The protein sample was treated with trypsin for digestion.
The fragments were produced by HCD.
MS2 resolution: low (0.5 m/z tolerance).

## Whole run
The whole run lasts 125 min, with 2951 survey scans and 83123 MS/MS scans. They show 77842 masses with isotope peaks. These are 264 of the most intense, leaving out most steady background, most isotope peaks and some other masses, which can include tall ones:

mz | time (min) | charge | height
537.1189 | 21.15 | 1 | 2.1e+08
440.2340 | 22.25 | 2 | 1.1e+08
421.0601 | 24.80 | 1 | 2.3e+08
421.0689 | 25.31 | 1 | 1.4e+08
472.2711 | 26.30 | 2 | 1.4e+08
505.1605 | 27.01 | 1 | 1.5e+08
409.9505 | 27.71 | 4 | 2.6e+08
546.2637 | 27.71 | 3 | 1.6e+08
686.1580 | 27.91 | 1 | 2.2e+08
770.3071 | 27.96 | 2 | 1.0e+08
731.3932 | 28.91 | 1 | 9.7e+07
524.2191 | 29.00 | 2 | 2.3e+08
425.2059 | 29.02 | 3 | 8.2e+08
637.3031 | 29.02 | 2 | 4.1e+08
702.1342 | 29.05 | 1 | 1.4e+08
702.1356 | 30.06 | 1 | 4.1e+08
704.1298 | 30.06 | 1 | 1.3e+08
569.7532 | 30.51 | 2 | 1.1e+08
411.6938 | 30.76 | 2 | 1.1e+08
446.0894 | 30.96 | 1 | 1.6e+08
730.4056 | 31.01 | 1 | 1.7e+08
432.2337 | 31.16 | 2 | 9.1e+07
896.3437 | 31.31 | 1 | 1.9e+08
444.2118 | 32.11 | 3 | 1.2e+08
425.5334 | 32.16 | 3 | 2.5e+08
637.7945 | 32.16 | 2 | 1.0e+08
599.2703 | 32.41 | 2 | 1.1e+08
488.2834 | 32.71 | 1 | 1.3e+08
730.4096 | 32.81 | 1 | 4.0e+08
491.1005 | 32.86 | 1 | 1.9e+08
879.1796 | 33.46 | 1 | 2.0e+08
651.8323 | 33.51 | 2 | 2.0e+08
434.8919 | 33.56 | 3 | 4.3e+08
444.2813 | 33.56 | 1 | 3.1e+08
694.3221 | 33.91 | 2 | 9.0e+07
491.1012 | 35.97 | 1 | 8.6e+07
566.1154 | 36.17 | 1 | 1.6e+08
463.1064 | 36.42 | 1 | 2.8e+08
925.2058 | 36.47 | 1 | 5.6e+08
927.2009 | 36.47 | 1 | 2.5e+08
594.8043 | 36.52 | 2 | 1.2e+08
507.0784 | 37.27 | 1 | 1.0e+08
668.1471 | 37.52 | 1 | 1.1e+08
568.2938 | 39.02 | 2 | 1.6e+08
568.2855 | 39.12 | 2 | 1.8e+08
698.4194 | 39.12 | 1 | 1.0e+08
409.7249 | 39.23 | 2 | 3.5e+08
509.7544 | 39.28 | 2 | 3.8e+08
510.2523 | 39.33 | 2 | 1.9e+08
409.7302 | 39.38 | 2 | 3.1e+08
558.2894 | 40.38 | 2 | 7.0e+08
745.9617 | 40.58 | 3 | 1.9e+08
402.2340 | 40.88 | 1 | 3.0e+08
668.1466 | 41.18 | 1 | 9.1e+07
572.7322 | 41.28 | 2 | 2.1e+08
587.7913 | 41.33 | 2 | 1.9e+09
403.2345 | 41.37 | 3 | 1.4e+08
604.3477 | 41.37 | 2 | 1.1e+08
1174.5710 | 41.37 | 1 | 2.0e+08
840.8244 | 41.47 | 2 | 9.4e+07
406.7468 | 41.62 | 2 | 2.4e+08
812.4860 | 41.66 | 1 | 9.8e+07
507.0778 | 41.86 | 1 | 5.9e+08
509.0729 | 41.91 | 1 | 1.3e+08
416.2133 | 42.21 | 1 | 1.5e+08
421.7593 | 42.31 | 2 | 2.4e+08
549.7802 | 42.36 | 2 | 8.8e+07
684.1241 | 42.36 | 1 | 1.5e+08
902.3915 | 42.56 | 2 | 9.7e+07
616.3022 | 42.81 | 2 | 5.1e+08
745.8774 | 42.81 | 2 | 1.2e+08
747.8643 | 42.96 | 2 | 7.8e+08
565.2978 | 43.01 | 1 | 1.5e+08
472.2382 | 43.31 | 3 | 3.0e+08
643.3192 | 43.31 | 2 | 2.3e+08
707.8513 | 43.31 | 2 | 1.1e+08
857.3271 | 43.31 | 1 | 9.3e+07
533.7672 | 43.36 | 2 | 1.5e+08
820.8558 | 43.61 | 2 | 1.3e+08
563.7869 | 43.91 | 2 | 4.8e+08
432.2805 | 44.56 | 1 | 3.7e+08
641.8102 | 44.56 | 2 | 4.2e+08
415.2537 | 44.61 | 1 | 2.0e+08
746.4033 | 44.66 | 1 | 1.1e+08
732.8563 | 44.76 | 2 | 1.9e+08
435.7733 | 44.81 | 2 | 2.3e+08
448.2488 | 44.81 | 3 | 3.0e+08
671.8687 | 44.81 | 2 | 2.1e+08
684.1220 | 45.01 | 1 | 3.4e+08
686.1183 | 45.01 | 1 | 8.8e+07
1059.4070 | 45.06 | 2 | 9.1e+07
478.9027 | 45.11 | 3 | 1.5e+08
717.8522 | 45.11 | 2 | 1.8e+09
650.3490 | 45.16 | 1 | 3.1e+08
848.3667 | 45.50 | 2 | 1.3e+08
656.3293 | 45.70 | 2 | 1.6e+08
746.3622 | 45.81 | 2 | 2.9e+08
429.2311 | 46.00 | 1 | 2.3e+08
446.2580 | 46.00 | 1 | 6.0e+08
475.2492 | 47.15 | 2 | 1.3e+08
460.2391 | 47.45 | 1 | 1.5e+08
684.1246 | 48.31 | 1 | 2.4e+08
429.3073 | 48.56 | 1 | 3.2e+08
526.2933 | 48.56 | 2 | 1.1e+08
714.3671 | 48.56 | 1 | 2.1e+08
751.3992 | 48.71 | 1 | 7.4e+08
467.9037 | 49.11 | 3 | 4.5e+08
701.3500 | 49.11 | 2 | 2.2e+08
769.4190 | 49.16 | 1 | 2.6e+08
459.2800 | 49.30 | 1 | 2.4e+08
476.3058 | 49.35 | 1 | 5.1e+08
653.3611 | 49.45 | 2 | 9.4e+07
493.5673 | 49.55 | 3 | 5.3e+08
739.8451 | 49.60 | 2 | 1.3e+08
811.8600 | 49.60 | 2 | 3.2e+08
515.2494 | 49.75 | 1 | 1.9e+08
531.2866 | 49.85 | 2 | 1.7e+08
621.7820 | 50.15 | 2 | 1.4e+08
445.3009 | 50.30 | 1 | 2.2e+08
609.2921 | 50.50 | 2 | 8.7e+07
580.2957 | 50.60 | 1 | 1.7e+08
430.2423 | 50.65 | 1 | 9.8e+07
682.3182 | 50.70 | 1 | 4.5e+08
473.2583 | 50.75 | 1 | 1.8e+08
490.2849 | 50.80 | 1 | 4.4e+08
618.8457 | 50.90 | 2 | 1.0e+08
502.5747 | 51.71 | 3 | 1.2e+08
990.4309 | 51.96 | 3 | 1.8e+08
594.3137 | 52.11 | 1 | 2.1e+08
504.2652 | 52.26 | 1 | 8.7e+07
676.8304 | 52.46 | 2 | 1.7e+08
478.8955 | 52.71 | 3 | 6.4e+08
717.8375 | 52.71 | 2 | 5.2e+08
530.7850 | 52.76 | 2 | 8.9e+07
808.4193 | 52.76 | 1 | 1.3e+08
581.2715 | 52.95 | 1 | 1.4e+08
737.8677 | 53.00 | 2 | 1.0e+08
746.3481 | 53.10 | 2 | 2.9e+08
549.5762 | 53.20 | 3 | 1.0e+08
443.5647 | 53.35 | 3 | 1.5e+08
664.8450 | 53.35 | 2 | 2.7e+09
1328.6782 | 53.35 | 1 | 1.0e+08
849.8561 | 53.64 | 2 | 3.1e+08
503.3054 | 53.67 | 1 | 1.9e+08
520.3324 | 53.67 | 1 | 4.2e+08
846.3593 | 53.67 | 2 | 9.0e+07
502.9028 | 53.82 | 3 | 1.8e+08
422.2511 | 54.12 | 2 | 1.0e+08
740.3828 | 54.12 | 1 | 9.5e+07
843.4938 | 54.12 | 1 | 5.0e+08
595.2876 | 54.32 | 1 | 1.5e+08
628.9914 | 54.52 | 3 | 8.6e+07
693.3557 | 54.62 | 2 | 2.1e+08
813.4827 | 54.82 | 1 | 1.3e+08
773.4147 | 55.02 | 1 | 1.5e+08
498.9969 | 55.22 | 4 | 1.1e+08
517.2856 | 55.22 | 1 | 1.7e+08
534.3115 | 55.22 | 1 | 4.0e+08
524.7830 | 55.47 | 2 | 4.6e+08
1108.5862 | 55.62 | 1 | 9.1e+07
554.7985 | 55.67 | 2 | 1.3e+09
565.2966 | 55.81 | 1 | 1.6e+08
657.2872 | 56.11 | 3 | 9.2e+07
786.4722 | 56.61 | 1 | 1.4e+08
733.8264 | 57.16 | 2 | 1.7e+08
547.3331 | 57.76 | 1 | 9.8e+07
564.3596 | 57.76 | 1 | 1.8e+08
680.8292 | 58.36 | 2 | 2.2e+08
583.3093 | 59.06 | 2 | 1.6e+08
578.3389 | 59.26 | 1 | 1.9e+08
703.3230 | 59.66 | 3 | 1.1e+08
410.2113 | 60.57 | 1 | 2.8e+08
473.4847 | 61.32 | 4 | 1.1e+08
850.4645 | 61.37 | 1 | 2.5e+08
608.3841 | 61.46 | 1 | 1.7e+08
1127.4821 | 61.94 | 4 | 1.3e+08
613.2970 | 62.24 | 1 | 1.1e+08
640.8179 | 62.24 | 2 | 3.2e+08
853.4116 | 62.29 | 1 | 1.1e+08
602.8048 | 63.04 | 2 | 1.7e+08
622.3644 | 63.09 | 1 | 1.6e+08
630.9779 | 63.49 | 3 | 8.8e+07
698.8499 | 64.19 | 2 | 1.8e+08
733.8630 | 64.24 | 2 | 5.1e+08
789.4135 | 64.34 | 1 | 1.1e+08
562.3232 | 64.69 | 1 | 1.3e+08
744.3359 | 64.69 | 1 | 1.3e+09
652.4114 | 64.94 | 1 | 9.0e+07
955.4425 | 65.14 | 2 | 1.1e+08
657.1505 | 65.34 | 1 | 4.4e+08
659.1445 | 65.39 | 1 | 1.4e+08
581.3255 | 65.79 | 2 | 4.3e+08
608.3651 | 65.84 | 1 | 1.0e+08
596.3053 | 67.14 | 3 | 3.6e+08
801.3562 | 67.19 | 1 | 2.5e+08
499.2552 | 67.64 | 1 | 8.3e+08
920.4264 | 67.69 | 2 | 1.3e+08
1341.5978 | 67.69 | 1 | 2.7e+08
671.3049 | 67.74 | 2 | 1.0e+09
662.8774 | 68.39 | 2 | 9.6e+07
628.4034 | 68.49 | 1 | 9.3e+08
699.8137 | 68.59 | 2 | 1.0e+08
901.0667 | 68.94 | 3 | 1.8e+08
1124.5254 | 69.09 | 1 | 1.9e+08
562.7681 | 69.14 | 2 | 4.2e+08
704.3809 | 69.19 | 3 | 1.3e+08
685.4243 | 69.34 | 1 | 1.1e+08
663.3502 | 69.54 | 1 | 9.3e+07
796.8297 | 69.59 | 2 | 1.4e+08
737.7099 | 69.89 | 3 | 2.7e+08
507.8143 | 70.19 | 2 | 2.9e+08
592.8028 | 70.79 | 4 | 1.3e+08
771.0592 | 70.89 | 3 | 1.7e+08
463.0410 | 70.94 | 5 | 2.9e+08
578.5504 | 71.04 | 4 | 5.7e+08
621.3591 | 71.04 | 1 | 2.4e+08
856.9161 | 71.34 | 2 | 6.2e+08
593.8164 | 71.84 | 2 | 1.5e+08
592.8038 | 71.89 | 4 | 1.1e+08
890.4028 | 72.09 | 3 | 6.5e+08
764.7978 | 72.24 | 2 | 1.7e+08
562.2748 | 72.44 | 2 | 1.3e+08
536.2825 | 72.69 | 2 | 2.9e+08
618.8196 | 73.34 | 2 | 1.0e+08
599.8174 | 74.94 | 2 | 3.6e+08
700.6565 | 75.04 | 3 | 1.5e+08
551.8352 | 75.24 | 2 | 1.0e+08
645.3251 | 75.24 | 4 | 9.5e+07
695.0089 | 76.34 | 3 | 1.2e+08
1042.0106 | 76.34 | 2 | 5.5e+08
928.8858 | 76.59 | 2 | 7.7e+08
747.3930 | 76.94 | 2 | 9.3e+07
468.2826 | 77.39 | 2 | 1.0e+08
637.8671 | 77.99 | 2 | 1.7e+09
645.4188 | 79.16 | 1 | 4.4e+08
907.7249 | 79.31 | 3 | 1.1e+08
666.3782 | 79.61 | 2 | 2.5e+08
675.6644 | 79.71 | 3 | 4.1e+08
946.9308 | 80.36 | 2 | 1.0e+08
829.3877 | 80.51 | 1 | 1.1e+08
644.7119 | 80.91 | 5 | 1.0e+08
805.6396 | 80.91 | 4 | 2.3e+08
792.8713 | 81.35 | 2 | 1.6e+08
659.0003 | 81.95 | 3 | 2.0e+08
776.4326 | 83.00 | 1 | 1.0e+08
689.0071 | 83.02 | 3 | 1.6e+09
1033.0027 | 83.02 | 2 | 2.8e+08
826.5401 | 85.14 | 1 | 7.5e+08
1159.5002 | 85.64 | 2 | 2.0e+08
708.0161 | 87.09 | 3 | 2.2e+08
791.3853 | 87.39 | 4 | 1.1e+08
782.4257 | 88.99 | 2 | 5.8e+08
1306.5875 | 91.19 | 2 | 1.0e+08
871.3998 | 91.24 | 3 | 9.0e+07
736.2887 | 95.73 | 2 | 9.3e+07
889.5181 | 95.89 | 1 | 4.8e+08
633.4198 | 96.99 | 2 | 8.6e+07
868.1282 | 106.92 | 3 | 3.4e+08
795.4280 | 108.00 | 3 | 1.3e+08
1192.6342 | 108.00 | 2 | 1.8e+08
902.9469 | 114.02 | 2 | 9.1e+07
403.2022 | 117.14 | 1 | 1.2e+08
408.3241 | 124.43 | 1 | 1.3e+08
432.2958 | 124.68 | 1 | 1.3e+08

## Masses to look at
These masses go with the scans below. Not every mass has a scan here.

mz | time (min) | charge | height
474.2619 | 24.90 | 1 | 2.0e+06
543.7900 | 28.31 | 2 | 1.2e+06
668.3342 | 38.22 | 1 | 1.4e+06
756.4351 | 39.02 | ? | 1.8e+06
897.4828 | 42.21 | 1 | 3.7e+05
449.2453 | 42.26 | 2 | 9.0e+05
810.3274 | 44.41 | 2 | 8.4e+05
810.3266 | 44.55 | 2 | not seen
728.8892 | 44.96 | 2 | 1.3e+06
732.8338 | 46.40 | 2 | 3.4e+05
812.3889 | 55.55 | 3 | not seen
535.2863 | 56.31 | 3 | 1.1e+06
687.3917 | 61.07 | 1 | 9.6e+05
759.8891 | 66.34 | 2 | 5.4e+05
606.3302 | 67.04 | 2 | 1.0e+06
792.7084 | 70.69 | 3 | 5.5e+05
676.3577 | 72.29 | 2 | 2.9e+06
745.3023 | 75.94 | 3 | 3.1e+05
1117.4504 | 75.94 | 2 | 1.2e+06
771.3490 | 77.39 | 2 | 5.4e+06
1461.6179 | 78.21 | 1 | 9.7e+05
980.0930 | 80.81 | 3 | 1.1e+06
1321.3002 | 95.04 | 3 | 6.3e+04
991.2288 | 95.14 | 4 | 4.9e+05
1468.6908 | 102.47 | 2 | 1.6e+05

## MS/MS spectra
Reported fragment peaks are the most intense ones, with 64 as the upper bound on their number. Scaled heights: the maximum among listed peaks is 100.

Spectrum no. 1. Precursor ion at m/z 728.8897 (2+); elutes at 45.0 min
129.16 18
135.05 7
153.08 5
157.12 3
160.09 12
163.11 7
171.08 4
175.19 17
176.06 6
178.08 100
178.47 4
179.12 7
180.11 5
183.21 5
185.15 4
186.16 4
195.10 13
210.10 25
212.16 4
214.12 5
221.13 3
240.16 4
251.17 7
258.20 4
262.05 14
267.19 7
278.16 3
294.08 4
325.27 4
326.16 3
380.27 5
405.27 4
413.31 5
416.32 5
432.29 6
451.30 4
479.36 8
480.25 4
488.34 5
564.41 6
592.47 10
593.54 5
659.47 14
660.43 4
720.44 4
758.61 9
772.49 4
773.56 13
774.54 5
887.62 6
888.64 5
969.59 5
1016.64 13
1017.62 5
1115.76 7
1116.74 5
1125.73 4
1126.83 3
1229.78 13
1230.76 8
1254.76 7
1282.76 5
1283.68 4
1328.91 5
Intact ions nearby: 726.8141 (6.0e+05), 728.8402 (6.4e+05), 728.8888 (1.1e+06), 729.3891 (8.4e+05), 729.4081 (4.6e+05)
Assignments:
| m/z | ion |
|---|---|
| 175.19 | y1 +R |
| 416.32 | y4 +ALG |
| 659.47 | y7 +GGE |
| 758.61 | y8 +V |
| 887.62 | y9 +E |
| 1016.64 | y10 +E |
| 1115.76 | y11 +V |
| 1229.78 | y12 +N |
| 1328.91 | y13 +V |
| 1282.76 | b13 |
| 325.27 | b3-NH3 |
| 660.43 | y7 isotope |
| 1017.62 | y10 isotope |
| 1116.74 | y11 isotope |
| 1230.76 | y12 isotope |
| 1283.68 | b13 isotope |
Proposed sequence: KVNVEEVGGEALGR - high

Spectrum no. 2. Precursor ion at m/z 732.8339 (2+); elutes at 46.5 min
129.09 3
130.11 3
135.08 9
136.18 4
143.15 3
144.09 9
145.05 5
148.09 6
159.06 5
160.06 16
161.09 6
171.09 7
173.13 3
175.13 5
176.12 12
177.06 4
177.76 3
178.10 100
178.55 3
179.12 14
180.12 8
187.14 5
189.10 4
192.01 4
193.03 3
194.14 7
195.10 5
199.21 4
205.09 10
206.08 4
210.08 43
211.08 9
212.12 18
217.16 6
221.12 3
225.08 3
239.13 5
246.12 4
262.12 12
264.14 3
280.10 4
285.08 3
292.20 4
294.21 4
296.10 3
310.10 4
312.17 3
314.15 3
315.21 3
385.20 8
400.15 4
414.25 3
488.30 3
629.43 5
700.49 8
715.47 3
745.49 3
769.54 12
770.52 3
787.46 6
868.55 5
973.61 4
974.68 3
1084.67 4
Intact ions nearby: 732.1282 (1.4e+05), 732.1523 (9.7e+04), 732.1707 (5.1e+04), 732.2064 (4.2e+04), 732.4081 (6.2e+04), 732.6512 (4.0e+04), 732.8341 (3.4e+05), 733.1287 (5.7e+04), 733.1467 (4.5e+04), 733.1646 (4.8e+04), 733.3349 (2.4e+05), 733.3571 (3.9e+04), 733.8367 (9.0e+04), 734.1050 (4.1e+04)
Assignments:
| m/z | ion |
|---|---|
| 148.09 | y1 +E |
| 205.09 | y2 +G |
| 292.20 | y3 +S |
| 239.13 | b2 +HT |
| 629.43 | b6 |
| 700.49 | b7 +A |
| 787.46 | b8 +S |
| 187.14 | y2-H2O |
| 221.12 | b2-H2O |
| 769.54 | b8-H2O |
| 868.55 | b9-H2O |
| 770.52 | b8-H2O isotope |
Proposed sequence: HTFSGVASVESASGE - fairly high

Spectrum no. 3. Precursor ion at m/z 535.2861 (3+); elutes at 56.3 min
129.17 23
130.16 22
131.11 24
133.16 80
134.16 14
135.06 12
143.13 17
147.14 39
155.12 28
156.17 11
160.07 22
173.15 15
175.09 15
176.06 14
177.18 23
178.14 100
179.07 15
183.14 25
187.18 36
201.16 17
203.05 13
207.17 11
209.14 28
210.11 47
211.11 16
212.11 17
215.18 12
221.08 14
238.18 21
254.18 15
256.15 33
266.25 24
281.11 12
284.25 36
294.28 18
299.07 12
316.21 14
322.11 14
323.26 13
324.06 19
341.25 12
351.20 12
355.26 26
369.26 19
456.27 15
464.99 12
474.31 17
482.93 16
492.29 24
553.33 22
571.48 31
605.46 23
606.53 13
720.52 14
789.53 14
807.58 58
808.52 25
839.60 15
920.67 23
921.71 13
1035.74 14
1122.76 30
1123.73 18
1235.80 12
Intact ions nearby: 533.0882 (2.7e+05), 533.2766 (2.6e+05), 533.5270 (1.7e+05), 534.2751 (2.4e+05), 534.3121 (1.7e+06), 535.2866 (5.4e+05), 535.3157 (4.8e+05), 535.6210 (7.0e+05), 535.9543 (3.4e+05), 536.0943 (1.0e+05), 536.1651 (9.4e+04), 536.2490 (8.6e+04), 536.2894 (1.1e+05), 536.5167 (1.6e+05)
Assignments:
| m/z | ion |
|---|---|
| 147.14 | y1 +K |
| 284.25 | y2 +H |
| 355.26 | y3 +A |
| 178.14 | y3^2+ |
| 492.29 | y4 +H |
| 605.46 | y5 +L |
| 720.52 | y6 +D |
| 807.58 | y7 +S |
| 920.67 | y8 +L |
| 1035.74 | y9 +D |
| 1122.76 | y10 +S |
| 1235.80 | y11 +L |
| 369.26 | b4 |
| 129.17 | y1-H2O |
| 266.25 | y2-H2O |
| 474.31 | y4-H2O |
| 351.20 | b4-H2O |
| 183.14 | a2 |
| 808.52 | y7 isotope |
| 921.71 | y8 isotope |
| 1123.73 | y10 isotope |
Proposed sequence: LPGTLSDLSDLHAHK - high

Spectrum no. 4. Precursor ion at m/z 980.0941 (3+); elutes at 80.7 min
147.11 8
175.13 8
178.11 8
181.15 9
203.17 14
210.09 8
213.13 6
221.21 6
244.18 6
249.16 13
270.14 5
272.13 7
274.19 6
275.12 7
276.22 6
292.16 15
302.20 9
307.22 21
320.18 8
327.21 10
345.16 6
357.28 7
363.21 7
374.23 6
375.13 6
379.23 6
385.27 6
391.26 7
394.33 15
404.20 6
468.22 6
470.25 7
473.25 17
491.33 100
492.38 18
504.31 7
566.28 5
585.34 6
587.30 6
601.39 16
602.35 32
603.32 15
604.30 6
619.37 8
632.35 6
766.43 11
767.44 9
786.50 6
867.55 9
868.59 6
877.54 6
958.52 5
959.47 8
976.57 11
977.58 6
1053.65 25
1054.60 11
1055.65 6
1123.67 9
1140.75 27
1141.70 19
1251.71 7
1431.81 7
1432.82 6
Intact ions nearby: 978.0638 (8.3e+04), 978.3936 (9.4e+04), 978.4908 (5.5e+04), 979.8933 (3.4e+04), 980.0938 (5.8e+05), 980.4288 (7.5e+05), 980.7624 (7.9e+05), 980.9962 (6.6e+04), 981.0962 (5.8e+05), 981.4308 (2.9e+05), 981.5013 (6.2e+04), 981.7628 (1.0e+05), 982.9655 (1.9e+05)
Assignments:
| m/z | ion |
|---|---|
| 147.11 | y1 +K |
| 307.22 | y2 +C[Carbamidomethyl] |
| 394.33 | y3 +S |
| 491.33 | y4 +P |
| 619.37 | y5 +Q |
| 766.43 | y6 +F |
| 867.55 | y7 +T |
| 1053.65 | y9 +GE |
| 1140.75 | y10 +S |
| 1431.81 | y12 +YQ |
| 203.17 | b2 +MA |
| 302.20 | b3 +V |
| 877.54 | b8 |
| 976.57 | b9 +V |
| 1123.67 | b10 +F |
| 473.25 | y4-H2O |
| 601.39 | y5-H2O |
| 602.35 | y5-NH3 |
| 1251.71 | y11-NH3 |
| 470.25 | b5-H2O |
| 585.34 | b6-H2O |
| 958.52 | b9-H2O |
| 959.47 | b9-NH3 |
| 175.13 | a2 |
| 274.19 | a3 |
| 492.38 | y4 isotope |
| 868.59 | y7 isotope |
| 977.58 | b9 isotope |
| 1054.60 | y9 isotope |
| 1141.70 | y10 isotope |
| 1432.82 | y12 isotope |
Proposed sequence: MAVEGDNC[Carbamidomethyl]VFDGVIYQSGETFQPSC[Carbamidomethyl]K - high

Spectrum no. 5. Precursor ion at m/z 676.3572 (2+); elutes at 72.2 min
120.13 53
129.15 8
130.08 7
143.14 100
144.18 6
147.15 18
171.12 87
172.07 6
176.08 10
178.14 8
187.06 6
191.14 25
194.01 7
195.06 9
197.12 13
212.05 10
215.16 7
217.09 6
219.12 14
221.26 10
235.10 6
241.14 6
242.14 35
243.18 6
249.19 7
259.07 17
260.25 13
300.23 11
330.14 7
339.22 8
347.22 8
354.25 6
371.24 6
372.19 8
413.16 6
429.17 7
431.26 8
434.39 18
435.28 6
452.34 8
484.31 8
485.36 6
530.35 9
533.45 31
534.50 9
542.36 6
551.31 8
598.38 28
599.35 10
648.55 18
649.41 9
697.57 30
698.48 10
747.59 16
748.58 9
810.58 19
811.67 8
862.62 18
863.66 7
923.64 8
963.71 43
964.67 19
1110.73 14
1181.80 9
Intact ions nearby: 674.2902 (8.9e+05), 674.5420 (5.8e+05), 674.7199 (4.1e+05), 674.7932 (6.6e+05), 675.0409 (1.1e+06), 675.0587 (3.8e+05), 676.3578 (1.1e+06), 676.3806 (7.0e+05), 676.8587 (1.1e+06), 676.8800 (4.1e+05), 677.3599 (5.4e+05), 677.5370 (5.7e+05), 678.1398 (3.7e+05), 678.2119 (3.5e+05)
Assignments:
| m/z | ion |
|---|---|
| 147.15 | y1 +K |
| 347.22 | y3 +SI |
| 434.39 | y4 +S |
| 533.45 | y5 +V |
| 648.55 | y6 +D |
| 747.59 | y7 +V |
| 862.62 | y8 +D |
| 963.71 | y9 +T |
| 1110.73 | y10 +F |
| 1181.80 | y11 +A |
| 171.12 | b2 +GL |
| 242.14 | b3 +A |
| 129.15 | y1-H2O |
| 371.24 | b4-H2O |
| 143.14 | a2 |
| 120.13 | F immonium |
| 435.28 | y4 isotope |
| 534.50 | y5 isotope |
| 649.41 | y6 isotope |
| 748.58 | y7 isotope |
| 863.66 | y8 isotope |
| 964.67 | y9 isotope |
Proposed sequence: GLAFTDVDVSSIK - high

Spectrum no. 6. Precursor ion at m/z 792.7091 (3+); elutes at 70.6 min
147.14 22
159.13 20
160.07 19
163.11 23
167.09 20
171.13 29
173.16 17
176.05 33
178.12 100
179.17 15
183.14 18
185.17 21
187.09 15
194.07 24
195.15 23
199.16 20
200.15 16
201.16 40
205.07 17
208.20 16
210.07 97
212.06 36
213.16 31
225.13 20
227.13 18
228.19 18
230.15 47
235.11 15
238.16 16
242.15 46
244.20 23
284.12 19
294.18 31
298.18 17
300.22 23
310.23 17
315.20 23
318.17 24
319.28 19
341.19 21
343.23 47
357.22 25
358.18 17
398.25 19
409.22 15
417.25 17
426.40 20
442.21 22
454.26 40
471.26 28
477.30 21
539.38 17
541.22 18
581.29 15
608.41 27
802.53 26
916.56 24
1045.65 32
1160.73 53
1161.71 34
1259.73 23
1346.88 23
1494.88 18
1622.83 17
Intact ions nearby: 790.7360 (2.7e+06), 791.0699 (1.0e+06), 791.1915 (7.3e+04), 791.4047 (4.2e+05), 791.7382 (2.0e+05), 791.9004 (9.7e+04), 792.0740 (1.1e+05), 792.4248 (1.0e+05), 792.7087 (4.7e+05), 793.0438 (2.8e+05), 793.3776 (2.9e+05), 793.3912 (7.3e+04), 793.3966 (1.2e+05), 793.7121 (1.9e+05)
Assignments:
| m/z | ion |
|---|---|
| 147.14 | y1 +K |
| 477.30 | y5 |
| 608.41 | y6 +M |
| 802.53 | y8 +GH |
| 916.56 | y9 +N |
| 1045.65 | y10 +E |
| 1160.73 | y11 +D |
| 1259.73 | y12 +V |
| 1346.88 | y13 +S |
| 1622.83 | y15 +EF |
| 242.15 | b2 +LQ |
| 357.22 | b3 +D |
| 471.26 | b4 +N |
| 201.16 | y2-NH3 |
| 454.26 | b4-NH3 |
| 1161.71 | y11 isotope |
Proposed sequence: LQDNIVAEFSVDENGHMSATAK - high

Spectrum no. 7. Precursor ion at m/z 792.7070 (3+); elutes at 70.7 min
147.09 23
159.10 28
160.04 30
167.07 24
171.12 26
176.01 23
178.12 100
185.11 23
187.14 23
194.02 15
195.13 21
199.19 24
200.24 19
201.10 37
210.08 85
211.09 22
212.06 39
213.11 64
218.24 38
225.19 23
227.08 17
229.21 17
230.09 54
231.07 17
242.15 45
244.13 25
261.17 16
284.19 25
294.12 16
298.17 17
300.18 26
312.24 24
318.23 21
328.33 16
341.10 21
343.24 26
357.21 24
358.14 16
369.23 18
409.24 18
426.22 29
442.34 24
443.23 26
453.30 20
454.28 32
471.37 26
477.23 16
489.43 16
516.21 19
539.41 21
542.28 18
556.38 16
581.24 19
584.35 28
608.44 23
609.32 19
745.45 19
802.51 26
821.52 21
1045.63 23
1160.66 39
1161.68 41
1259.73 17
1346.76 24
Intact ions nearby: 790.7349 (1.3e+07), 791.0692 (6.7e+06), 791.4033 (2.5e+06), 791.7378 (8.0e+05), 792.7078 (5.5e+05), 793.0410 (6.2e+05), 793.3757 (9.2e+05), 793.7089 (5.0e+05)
Same precursor as scan 6 and at about the same time. The peaks in common include scan 6's y1, y5, y6, y8, y10, y11, y12 and y13.
Assignments:
| m/z | ion |
|---|---|
| 147.09 | y1 +K |
| 218.24 | y2 +A |
| 477.23 | y5 +SAT |
| 608.44 | y6 +M |
| 745.45 | y7 +H |
| 802.51 | y8 +G |
| 1045.63 | y10 +EN |
| 1160.66 | y11 +D |
| 581.24 | y11^2+ |
| 1259.73 | y12 +V |
| 1346.76 | y13 +S |
| 242.15 | b2 +LQ |
| 357.21 | b3 +D |
| 471.37 | b4 +N |
| 584.35 | b5 +I |
| 225.19 | b2-NH3 |
| 453.30 | b4-H2O |
| 454.28 | b4-NH3 |
| 556.38 | a5 |
Proposed sequence: LQDNIVAEFSVDENGHMSATAK - high

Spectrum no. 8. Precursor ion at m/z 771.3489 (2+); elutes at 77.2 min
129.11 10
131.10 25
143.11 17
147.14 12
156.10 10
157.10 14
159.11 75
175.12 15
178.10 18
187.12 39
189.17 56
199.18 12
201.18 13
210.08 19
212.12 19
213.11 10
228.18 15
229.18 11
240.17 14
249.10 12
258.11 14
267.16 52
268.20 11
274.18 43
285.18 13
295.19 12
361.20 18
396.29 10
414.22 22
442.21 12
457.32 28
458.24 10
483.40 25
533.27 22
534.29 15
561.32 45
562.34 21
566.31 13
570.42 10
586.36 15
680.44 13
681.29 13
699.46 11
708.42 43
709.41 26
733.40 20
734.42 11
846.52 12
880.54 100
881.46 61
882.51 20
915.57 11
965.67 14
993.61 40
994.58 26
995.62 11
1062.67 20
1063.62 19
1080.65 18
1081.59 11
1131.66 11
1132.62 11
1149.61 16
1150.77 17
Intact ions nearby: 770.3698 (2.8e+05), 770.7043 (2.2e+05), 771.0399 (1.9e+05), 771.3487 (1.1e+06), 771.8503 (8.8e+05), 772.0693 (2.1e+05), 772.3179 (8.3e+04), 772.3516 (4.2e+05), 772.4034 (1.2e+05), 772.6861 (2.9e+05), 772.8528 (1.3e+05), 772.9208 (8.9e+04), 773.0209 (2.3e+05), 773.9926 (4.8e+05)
Assignments:
| m/z | ion |
|---|---|
| 189.17 | y2 +AV |
| 295.19 | b2 +FF |
| 561.32 | b4 +EH |
| 708.42 | b5 +F |
| 880.54 | b7 +GD |
| 993.61 | b8 +L |
| 1080.65 | b9 +S |
| 1149.61 | b10-H2O |
| 267.16 | a2 |
| 396.29 | a3 |
| 533.27 | a4 |
| 680.44 | a5 |
| 562.34 | b4 isotope |
| 709.41 | b5 isotope |
| 881.46 | b7 isotope |
| 994.58 | b8 isotope |
| 1081.59 | b9 isotope |
Proposed sequence: FFEHFGDLSSADAV - high

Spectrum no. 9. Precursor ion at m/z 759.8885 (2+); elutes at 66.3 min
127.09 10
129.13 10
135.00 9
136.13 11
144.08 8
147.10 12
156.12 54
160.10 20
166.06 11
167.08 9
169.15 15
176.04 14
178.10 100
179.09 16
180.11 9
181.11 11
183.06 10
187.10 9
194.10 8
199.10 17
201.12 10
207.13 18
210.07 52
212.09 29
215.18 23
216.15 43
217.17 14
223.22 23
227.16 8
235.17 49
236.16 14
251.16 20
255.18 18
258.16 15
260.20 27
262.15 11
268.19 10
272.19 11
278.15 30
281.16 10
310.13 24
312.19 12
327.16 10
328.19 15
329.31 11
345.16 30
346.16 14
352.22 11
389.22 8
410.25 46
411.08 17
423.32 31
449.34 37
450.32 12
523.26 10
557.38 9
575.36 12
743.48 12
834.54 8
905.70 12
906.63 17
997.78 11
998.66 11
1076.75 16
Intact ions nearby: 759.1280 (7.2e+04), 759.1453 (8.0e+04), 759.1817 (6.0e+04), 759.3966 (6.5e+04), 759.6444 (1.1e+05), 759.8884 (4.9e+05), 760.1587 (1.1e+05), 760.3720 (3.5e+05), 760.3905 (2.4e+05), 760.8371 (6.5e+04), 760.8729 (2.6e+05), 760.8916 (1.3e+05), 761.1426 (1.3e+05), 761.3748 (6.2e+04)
Assignments:
| m/z | ion |
|---|---|
| 215.18 | y2 +PV |
| 352.22 | y3 +H |
| 449.34 | y4 +P |
| 834.54 | y7 +WAQ |
| 905.70 | y8 +A |
| 216.15 | b2 +SQ |
| 345.16 | b3 +E |
| 199.10 | b2-NH3 |
| 327.16 | b3-H2O |
| 328.19 | b3-NH3 |
| 450.32 | y4 isotope |
Proposed sequence: SQEVGIAWAQPHPV - fairly high

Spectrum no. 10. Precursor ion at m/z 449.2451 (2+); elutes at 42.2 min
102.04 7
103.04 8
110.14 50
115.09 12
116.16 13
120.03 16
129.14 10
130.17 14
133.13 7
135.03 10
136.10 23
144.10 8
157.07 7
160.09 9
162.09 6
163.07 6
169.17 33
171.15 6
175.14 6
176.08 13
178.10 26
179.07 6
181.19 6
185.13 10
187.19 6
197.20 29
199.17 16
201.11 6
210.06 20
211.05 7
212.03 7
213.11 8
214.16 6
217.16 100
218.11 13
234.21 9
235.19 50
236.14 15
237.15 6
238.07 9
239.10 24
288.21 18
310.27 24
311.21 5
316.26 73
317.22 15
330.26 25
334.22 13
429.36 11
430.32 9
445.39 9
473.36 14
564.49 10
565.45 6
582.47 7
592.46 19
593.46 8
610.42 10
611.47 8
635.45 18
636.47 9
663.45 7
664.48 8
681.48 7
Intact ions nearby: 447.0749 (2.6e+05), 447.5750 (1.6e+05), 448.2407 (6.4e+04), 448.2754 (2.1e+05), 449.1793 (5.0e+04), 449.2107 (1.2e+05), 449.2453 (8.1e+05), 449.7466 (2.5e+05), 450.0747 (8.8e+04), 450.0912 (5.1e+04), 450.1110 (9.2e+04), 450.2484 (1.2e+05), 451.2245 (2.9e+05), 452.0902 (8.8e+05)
Assignments:
| m/z | ion |
|---|---|
| 120.03 | y1 +T |
| 217.16 | y2 +P |
| 288.21 | y3 +A |
| 564.49 | y5 +LY |
| 235.19 | b2 +HP |
| 334.22 | b3 +V |
| 610.42 | b5 +LY |
| 681.48 | b6 +A |
| 102.04 | y1-H2O |
| 103.04 | y1-NH3 |
| 199.17 | y2-H2O |
| 316.26 | b3-H2O |
| 429.36 | b4-H2O |
| 592.46 | b5-H2O |
| 136.10 | Y immonium |
| 593.46 | b5-H2O isotope |
Proposed sequence: HPVLYAPT - high

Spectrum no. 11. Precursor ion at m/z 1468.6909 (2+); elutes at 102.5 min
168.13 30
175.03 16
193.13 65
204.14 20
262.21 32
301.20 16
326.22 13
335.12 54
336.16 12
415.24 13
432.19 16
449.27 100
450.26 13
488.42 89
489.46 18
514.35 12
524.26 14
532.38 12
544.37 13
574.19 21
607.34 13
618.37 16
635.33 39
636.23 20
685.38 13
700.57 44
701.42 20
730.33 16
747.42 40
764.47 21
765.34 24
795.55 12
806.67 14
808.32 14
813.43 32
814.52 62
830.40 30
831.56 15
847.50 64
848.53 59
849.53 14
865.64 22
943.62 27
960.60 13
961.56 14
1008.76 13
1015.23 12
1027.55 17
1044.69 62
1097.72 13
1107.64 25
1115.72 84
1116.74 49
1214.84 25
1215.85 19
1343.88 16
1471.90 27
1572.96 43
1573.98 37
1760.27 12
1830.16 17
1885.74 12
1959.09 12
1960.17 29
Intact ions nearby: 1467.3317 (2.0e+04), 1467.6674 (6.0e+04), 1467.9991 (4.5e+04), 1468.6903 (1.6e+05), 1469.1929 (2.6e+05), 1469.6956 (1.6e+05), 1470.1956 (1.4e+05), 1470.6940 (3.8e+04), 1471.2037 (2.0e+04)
Assignments:
| m/z | ion |
|---|---|
| 262.21 | y2 +SR |
| 488.42 | y4 +LI |
| 700.57 | y6 +PD |
| 814.52 | y7 +N |
| 943.62 | y8 +E |
| 1044.69 | y9 +T |
| 1115.72 | y10 +A |
| 1214.84 | y11 +V |
| 1471.90 | y13 +EQ |
| 1572.96 | y14 +T |
| 1830.16 | y16 +AW |
| 1959.09 | y17 +E |
| 335.12 | b2 +[Carbamidomethyl]-YN |
| 449.27 | b3 +N |
| 635.33 | b4 +W |
| 764.47 | b5 +E |
| 865.64 | b6 +T |
| 1107.64 | b8 +IE |
| 1097.72 | y10-H2O |
| 432.19 | b3-NH3 |
| 618.37 | b4-NH3 |
| 747.42 | b5-NH3 |
| 847.50 | b6-H2O |
| 960.60 | b7-H2O |
| 961.56 | b7-NH3 |
| 193.13 | a1 |
| 607.34 | a4 |
| 1027.55 | y9-NH3 or y18-H2O^2+ |
| 450.26 | b3 isotope |
| 489.46 | y4 isotope |
| 636.23 | b4 isotope |
| 701.42 | y6 isotope |
| 1116.74 | y10 isotope |
| 1215.85 | y11 isotope |
| 1573.98 | y14 isotope |
Proposed sequence: [Carbamidomethyl]-YNNWETIEAWTEQVATENPDLISR - medium

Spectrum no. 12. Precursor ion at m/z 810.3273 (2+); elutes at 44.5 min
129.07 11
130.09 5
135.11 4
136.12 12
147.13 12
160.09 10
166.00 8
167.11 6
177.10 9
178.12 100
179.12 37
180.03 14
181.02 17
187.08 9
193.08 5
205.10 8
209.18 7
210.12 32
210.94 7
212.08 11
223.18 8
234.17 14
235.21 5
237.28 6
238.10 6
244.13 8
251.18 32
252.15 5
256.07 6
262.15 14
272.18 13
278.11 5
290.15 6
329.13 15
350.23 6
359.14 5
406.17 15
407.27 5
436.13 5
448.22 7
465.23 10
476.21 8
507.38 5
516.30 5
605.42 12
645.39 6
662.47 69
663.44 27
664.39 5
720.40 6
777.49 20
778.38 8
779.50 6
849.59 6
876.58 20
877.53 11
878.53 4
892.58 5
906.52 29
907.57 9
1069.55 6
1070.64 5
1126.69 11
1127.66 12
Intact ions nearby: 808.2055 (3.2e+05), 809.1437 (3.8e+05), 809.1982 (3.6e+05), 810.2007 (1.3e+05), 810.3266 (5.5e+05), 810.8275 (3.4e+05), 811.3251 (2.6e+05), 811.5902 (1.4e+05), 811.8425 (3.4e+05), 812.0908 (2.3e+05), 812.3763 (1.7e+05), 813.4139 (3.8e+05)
Assignments:
| m/z | ion |
|---|---|
| 147.13 | y1 +K |
| 406.17 | y3 +C[Carbamidomethyl]V |
| 605.42 | y5 +AQ |
| 720.40 | y6 +D |
| 849.59 | y7 +E |
| 906.52 | y8 +G |
| 1069.55 | y9 +Y |
| 1126.69 | y10 +G |
| 290.15 | b2 +EC[Carbamidomethyl] |
| 129.07 | y1-H2O |
| 516.30 | y4-H2O |
| 272.18 | b2-H2O |
| 329.13 | b3-H2O |
| 476.21 | b4-H2O |
| 262.15 | a2 |
| 136.12 | Y immonium |
| 407.27 | y3 isotope |
| 907.57 | y8 isotope |
| 1070.64 | y9 isotope |
Proposed sequence: EC[Carbamidomethyl]GFGYGEDAQC[Carbamidomethyl]VK - high

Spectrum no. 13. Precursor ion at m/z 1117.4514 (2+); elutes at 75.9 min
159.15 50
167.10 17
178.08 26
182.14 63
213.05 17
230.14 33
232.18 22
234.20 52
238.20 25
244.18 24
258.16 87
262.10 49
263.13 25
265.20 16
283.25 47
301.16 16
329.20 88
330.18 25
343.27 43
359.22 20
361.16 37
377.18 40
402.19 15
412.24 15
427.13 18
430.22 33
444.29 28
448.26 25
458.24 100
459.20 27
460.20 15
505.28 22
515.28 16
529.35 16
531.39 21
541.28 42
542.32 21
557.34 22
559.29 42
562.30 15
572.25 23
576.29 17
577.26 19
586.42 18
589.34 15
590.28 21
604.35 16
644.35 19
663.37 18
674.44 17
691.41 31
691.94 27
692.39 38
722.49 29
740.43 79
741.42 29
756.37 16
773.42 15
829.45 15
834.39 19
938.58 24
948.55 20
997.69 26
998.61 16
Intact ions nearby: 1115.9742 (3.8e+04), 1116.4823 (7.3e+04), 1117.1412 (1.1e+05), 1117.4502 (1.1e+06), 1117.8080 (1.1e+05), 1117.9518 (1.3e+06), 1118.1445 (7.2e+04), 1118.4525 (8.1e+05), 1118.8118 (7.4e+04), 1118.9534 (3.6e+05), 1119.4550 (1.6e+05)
Assignments:
| m/z | ion |
|---|---|
| 182.14 | y1 +Y |
| 283.25 | y2 +T |
| 412.24 | y3 +E |
| 740.43 | y6 +PC[Carbamidomethyl]A |
| 262.10 | b2 +NF |
| 377.18 | b3 +D |
| 448.26 | b4 +A |
| 505.28 | b5 +G |
| 691.41 | b6 +W |
| 265.20 | y2-H2O |
| 244.18 | b2-H2O |
| 359.22 | b3-H2O |
| 430.22 | b4-H2O |
| 834.39 | b7-NH3 |
| 234.20 | a2 |
| 663.37 | a6 |
| 159.15 | W immonium |
| 741.42 | y6 isotope |
Proposed sequence: NFDAGWC[Carbamidomethyl]SIGASNNPC[Carbamidomethyl]AETY - high

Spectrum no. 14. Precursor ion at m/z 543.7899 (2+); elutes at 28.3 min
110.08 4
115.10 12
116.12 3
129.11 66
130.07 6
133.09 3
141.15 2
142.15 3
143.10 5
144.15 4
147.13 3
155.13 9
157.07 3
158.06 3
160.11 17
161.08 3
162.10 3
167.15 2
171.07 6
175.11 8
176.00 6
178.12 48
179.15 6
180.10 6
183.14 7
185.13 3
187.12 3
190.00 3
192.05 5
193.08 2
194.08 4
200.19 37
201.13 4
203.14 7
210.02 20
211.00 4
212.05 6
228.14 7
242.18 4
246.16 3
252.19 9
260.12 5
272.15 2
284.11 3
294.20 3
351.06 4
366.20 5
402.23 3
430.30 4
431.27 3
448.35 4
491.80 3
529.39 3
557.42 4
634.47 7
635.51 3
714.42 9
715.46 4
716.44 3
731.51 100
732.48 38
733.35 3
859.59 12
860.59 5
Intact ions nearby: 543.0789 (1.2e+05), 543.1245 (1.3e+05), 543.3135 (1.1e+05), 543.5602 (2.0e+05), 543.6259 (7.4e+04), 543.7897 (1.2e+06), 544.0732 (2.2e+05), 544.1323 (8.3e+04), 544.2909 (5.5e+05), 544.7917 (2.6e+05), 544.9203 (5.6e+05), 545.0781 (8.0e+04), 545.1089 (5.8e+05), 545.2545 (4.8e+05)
Assignments:
| m/z | ion |
|---|---|
| 175.11 | y1 +R |
| 448.35 | y3 +C[Carbamidomethyl]L |
| 634.47 | y5 +GE |
| 731.51 | y6 +P |
| 859.59 | y7 +K |
| 228.14 | b2 +NL |
| 714.42 | y6-NH3 |
| 210.02 | b2-H2O |
| 200.19 | a2 |
| 635.51 | y5 isotope |
| 715.46 | y6-NH3 isotope |
| 732.48 | y6 isotope |
| 860.59 | y7 isotope |
Proposed sequence: NLKPGEC[Carbamidomethyl]LR - high

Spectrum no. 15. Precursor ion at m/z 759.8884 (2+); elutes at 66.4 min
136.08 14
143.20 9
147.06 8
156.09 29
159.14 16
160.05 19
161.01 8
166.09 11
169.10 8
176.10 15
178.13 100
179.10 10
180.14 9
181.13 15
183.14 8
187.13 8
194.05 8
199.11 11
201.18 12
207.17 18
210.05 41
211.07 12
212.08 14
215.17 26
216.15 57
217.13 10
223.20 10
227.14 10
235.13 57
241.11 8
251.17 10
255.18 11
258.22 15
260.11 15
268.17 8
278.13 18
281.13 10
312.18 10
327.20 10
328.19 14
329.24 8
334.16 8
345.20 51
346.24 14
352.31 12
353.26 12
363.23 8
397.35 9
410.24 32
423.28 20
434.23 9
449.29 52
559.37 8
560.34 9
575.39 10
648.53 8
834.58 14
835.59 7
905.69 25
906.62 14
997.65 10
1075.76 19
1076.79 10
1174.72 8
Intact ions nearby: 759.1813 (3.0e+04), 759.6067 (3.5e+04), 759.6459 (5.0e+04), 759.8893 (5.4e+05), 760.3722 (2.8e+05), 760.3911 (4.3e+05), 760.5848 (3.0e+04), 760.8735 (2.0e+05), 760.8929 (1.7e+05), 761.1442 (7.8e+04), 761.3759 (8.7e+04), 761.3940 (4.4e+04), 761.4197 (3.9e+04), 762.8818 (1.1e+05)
The same precursor as scan 9 and at about the same time. Recurring here: scan 9's b2, b3, y2, y3, y4 and y7.
Assignments:
| m/z | ion |
|---|---|
| 215.17 | y2 +PV |
| 352.31 | y3 +H |
| 449.29 | y4 +P |
| 648.53 | y6 +AQ |
| 834.58 | y7 +W |
| 1075.76 | y10 +GIA |
| 1174.72 | y11 +V |
| 216.15 | b2 +SQ |
| 345.20 | b3 +E |
| 334.16 | y3-H2O |
| 559.37 | y5-H2O |
| 560.34 | y5-NH3 |
| 199.11 | b2-NH3 |
| 327.20 | b3-H2O |
| 328.19 | b3-NH3 |
| 159.14 | W immonium |
| 835.59 | y7 isotope |
| 1076.79 | y10 isotope |
Proposed sequence: SQEVGIAWAQPHPV - high

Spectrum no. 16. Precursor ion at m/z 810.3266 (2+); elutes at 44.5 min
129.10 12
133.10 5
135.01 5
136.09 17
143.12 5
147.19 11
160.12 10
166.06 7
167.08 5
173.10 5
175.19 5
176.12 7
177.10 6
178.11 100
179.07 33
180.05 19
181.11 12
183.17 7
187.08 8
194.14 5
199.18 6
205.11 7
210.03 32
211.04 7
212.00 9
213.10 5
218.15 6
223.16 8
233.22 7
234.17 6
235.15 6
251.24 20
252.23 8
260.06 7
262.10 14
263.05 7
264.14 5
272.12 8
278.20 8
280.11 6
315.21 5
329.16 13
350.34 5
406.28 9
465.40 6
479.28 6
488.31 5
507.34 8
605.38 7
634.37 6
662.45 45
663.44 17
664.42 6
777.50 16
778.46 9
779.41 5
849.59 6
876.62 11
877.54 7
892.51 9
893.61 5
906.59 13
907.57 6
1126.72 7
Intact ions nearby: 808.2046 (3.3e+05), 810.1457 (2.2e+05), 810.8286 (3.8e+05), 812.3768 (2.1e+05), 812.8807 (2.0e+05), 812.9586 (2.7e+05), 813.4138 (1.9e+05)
The same precursor as scan 12 and at about the same time. The peaks in common include scan 12's y1, y3, y5, y7, y8 and y10.
Assignments:
| m/z | ion |
|---|---|
| 147.19 | y1 +K |
| 406.28 | y3 +C[Carbamidomethyl]V |
| 605.38 | y5 +AQ |
| 849.59 | y7 +ED |
| 906.59 | y8 +G |
| 1126.72 | y10 +GY |
| 129.10 | y1-H2O |
| 272.12 | b2-H2O |
| 329.16 | b3-H2O |
| 262.10 | a2 |
| 136.09 | Y immonium |
| 907.57 | y8 isotope |
Proposed sequence: EC[Carbamidomethyl]GFGYGEDAQC[Carbamidomethyl]VK - fairly high

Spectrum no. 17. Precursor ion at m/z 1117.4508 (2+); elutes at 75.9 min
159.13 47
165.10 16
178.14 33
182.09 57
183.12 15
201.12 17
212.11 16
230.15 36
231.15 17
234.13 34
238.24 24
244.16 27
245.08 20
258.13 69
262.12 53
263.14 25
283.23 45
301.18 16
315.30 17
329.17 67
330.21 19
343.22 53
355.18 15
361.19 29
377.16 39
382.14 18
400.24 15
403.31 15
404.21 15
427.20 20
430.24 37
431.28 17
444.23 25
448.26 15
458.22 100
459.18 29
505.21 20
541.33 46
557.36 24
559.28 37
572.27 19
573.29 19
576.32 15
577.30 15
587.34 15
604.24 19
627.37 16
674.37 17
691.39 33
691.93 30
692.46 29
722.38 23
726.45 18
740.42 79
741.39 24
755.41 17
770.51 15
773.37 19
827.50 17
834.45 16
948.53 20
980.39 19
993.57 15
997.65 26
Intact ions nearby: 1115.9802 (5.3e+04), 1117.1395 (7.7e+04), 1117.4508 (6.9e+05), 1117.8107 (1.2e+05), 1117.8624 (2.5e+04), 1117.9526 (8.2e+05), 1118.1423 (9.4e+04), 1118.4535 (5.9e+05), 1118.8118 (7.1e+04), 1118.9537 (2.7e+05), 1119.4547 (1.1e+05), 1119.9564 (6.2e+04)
The same precursor as scan 13 and at about the same time. Recurring here: scan 13's b2, b3, b4, b5, b6, y1, y2 and y6.
Assignments:
| m/z | ion |
|---|---|
| 182.09 | y1 +Y |
| 283.23 | y2 +T |
| 740.42 | y6 |
| 262.12 | b2 +NF |
| 377.16 | b3 +D |
| 448.26 | b4 +A |
| 505.21 | b5 +G |
| 691.39 | b6 +W |
| 244.16 | b2-H2O |
| 430.24 | b4-H2O |
| 674.37 | b6-NH3 |
| 234.13 | a2 |
| 159.13 | W immonium |
| 741.39 | y6 isotope |
Proposed sequence: NFDAGWC[Carbamidomethyl]SIGASNNPC[Carbamidomethyl]AETY - fairly high

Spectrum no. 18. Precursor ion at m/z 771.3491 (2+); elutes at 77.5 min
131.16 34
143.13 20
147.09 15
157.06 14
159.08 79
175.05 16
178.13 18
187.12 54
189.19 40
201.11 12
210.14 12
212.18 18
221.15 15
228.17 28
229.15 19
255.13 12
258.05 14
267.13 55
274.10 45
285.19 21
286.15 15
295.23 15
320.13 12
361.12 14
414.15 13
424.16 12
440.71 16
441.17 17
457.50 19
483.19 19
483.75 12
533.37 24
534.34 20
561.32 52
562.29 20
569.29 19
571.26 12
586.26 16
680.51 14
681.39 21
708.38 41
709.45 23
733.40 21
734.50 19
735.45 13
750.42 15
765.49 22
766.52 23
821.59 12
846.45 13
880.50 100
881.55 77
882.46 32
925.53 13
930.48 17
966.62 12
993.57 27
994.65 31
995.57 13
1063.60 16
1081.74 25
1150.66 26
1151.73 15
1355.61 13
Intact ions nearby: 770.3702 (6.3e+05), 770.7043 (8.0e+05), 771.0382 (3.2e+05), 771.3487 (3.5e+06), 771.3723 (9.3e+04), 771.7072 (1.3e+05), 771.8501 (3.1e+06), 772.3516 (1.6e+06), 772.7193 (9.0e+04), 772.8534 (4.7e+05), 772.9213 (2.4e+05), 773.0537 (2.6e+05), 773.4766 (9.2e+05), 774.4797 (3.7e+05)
Same precursor as scan 8 and at about the same time. The peaks in common include that scan's b2, b4, b5, b7, b8 and y2.
Assignments:
| m/z | ion |
|---|---|
| 189.19 | y2 +AV |
| 295.23 | b2 +FF |
| 424.16 | b3 +E |
| 561.32 | b4 +H |
| 708.38 | b5 +F |
| 765.49 | b6 +G |
| 880.50 | b7 +D |
| 993.57 | b8 +L |
| 267.13 | a2 |
| 533.37 | a4 |
| 562.29 | b4 isotope |
| 709.45 | b5 isotope |
Proposed sequence: FFEHFGDLSSADAV - high

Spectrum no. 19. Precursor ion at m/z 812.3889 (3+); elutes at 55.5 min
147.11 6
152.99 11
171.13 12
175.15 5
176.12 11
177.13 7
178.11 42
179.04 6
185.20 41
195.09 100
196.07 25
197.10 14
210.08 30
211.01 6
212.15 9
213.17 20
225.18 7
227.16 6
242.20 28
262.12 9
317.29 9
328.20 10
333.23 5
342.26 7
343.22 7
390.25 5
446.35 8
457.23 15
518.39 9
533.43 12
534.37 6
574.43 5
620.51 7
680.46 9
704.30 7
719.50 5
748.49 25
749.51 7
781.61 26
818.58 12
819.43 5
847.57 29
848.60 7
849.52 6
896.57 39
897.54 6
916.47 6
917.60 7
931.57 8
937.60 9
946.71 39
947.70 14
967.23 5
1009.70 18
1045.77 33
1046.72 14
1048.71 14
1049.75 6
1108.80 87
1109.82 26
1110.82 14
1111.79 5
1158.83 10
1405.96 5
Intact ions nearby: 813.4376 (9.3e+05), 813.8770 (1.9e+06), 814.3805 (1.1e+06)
Assignments:
| m/z | ion |
|---|---|
| 147.11 | y1 +K |
| 518.39 | y4 +TNR |
| 748.49 | y6 +TE |
| 847.57 | y7 +V |
| 946.71 | y8 +V |
| 1045.77 | y9 +V |
| 1158.83 | y10 +I |
| 1405.96 | y12 +SC[Carbamidomethyl] |
| 931.57 | y16^2+ |
| 967.23 | y17^2+ +A |
| 242.20 | b2 +LQ |
| 574.43 | b5 +TC[Carbamidomethyl]A |
| 225.18 | b2-NH3 |
| 749.51 | y6 isotope |
| 848.60 | y7 isotope |
| 947.70 | y8 isotope |
| 1046.72 | y9 isotope |
Proposed sequence: LQTC[Carbamidomethyl]APDEDSC[Carbamidomethyl]IVVVTETNRK - high

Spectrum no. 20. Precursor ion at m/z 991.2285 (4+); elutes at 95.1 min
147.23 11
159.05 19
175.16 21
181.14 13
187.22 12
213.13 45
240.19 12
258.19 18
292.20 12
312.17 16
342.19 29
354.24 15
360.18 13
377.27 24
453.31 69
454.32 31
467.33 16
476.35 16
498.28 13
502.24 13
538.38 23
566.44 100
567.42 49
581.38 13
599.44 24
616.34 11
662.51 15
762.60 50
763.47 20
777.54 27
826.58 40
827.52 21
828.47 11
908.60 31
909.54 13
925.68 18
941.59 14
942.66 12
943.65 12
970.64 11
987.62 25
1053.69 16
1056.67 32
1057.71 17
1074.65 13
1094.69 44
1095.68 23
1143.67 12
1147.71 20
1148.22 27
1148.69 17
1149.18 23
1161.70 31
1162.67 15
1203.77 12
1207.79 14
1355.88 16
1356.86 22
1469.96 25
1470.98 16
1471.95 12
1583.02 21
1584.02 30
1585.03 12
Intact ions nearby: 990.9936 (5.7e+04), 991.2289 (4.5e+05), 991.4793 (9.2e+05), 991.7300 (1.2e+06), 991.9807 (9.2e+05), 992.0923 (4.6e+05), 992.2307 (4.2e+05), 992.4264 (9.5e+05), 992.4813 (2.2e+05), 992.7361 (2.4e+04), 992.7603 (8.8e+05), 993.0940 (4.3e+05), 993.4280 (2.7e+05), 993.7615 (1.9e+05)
Assignments:
| m/z | ion |
|---|---|
| 175.16 | y1 +R |
| 826.58 | y6 |
| 941.59 | y7 +D |
| 1056.67 | y8 +D |
| 1355.88 | y11 +GNK |
| 1469.96 | y12 +N |
| 1583.02 | y13 +L |
| 1147.71 | y19^2+ |
| 970.64 | y24^3+ |
| 187.22 | b2 +VS |
| 762.60 | b7 |
| 925.68 | b8 +Y |
| 1053.69 | b9 +Q |
| 662.51 | y5-NH3 |
| 1074.65 | b18-H2O^2+ |
| 538.38 | a5 |
| 453.31 | y3 or b4 |
| 566.44 | y4 or b5 |
| 763.47 | b7 isotope |
| 827.52 | y6 isotope |
| 1057.71 | y8 isotope |
| 1470.98 | y12 isotope |
Proposed sequence: VSEHIPVYQQEDDQPDVWTLLNGNKDDFLIYDR - high

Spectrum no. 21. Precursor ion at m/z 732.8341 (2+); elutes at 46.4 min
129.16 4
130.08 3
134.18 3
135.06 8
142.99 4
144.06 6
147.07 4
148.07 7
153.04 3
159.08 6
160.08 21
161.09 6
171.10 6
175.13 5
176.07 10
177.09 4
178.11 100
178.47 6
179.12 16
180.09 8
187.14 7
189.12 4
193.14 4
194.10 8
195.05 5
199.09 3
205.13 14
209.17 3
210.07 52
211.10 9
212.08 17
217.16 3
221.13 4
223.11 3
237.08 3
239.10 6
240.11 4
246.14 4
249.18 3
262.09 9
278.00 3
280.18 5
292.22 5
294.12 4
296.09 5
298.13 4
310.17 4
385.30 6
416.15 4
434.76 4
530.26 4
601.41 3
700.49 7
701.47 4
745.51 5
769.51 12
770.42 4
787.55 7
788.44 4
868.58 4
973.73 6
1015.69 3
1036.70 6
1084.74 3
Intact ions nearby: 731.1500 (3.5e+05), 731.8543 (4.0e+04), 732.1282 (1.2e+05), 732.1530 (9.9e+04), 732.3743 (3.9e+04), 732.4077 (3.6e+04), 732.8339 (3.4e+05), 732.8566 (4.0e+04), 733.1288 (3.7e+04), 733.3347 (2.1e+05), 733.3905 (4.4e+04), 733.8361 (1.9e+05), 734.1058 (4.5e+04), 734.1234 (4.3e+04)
Same precursor as scan 2 and at about the same time. Recurring here: scan 2's b2, b7, b8, y1, y2 and y3.
Assignments:
| m/z | ion |
|---|---|
| 148.07 | y1 +E |
| 205.13 | y2 +G |
| 292.22 | y3 +S |
| 239.10 | b2 +HT |
| 530.26 | b5 +FSG |
| 700.49 | b7 +VA |
| 787.55 | b8 +S |
| 1015.69 | b10 +VE |
| 187.14 | y2-H2O |
| 221.13 | b2-H2O |
| 769.51 | b8-H2O |
| 868.58 | b9-H2O |
| 601.41 | a6 |
| 701.47 | b7 isotope |
| 770.42 | b8-H2O isotope |
| 788.44 | b8 isotope |
Proposed sequence: HTFSGVASVESASGE - high

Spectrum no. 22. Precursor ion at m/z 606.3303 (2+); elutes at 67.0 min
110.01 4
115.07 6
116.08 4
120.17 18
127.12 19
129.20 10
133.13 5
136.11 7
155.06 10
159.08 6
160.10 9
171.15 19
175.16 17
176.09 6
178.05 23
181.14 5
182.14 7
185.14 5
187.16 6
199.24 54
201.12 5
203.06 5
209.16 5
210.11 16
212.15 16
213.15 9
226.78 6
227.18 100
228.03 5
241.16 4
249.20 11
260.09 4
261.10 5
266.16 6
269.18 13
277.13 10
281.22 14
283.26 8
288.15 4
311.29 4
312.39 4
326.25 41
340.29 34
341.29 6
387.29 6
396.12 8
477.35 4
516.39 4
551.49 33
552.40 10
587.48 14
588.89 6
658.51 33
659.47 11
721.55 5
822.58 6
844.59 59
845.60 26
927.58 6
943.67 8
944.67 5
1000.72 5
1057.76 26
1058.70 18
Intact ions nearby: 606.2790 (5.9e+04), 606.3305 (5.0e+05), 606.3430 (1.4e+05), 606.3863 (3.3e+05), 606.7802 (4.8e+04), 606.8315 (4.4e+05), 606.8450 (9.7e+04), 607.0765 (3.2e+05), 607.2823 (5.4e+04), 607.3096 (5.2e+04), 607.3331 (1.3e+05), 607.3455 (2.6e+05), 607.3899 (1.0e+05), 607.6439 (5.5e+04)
Assignments:
| m/z | ion |
|---|---|
| 175.16 | y1 +R |
| 387.29 | y3 +VI |
| 516.39 | y4 +E |
| 587.48 | y5 +A |
| 658.51 | y6 +A |
| 844.59 | y7 +W |
| 943.67 | y8 +V |
| 1000.72 | y9 +G |
| 1057.76 | y10 +G |
| 155.06 | b2 +GP |
| 212.15 | b3 +G |
| 269.18 | b4 +G |
| 127.12 | a2 |
| 241.16 | a4 |
| 340.29 | a5 |
| 159.08 | W immonium |
| 659.47 | y6 isotope |
| 845.60 | y7 isotope |
| 944.67 | y8 isotope |
| 1058.70 | y10 isotope |
Proposed sequence: GPGGVWAAEVIR - high

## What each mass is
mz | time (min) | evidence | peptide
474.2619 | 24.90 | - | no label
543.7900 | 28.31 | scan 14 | NLKPGEC[Carbamidomethyl]LR
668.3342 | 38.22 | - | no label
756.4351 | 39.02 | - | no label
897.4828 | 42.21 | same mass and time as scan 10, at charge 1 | HPVLYAPT
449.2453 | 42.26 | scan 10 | HPVLYAPT
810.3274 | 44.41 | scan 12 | EC[Carbamidomethyl]GFGYGEDAQC[Carbamidomethyl]VK
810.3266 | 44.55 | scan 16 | EC[Carbamidomethyl]GFGYGEDAQC[Carbamidomethyl]VK
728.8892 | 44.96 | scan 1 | KVNVEEVGGEALGR
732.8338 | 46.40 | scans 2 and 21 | HTFSGVASVESASGE
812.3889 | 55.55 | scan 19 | LQTC[Carbamidomethyl]APDEDSC[Carbamidomethyl]IVVVTETNRK
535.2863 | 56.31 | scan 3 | LPGTLSDLSDLHAHK
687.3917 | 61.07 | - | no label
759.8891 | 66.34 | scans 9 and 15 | SQEVGIAWAQPHPV
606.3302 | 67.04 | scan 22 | GPGGVWAAEVIR
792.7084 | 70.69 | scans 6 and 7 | LQDNIVAEFSVDENGHMSATAK
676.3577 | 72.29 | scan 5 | GLAFTDVDVSSIK
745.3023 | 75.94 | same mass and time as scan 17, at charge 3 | NFDAGWC[Carbamidomethyl]SIGASNNPC[Carbamidomethyl]AETY
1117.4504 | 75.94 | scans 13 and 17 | NFDAGWC[Carbamidomethyl]SIGASNNPC[Carbamidomethyl]AETY
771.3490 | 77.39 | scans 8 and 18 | FFEHFGDLSSADAV
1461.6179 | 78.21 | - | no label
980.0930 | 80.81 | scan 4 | MAVEGDNC[Carbamidomethyl]VFDGVIYQSGETFQPSC[Carbamidomethyl]K
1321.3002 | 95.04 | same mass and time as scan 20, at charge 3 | VSEHIPVYQQEDDQPDVWTLLNGNKDDFLIYDR
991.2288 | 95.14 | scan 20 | VSEHIPVYQQEDDQPDVWTLLNGNKDDFLIYDR
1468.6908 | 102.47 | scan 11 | [Carbamidomethyl]-YNNWETIEAWTEQVATENPDLISR (uncertain)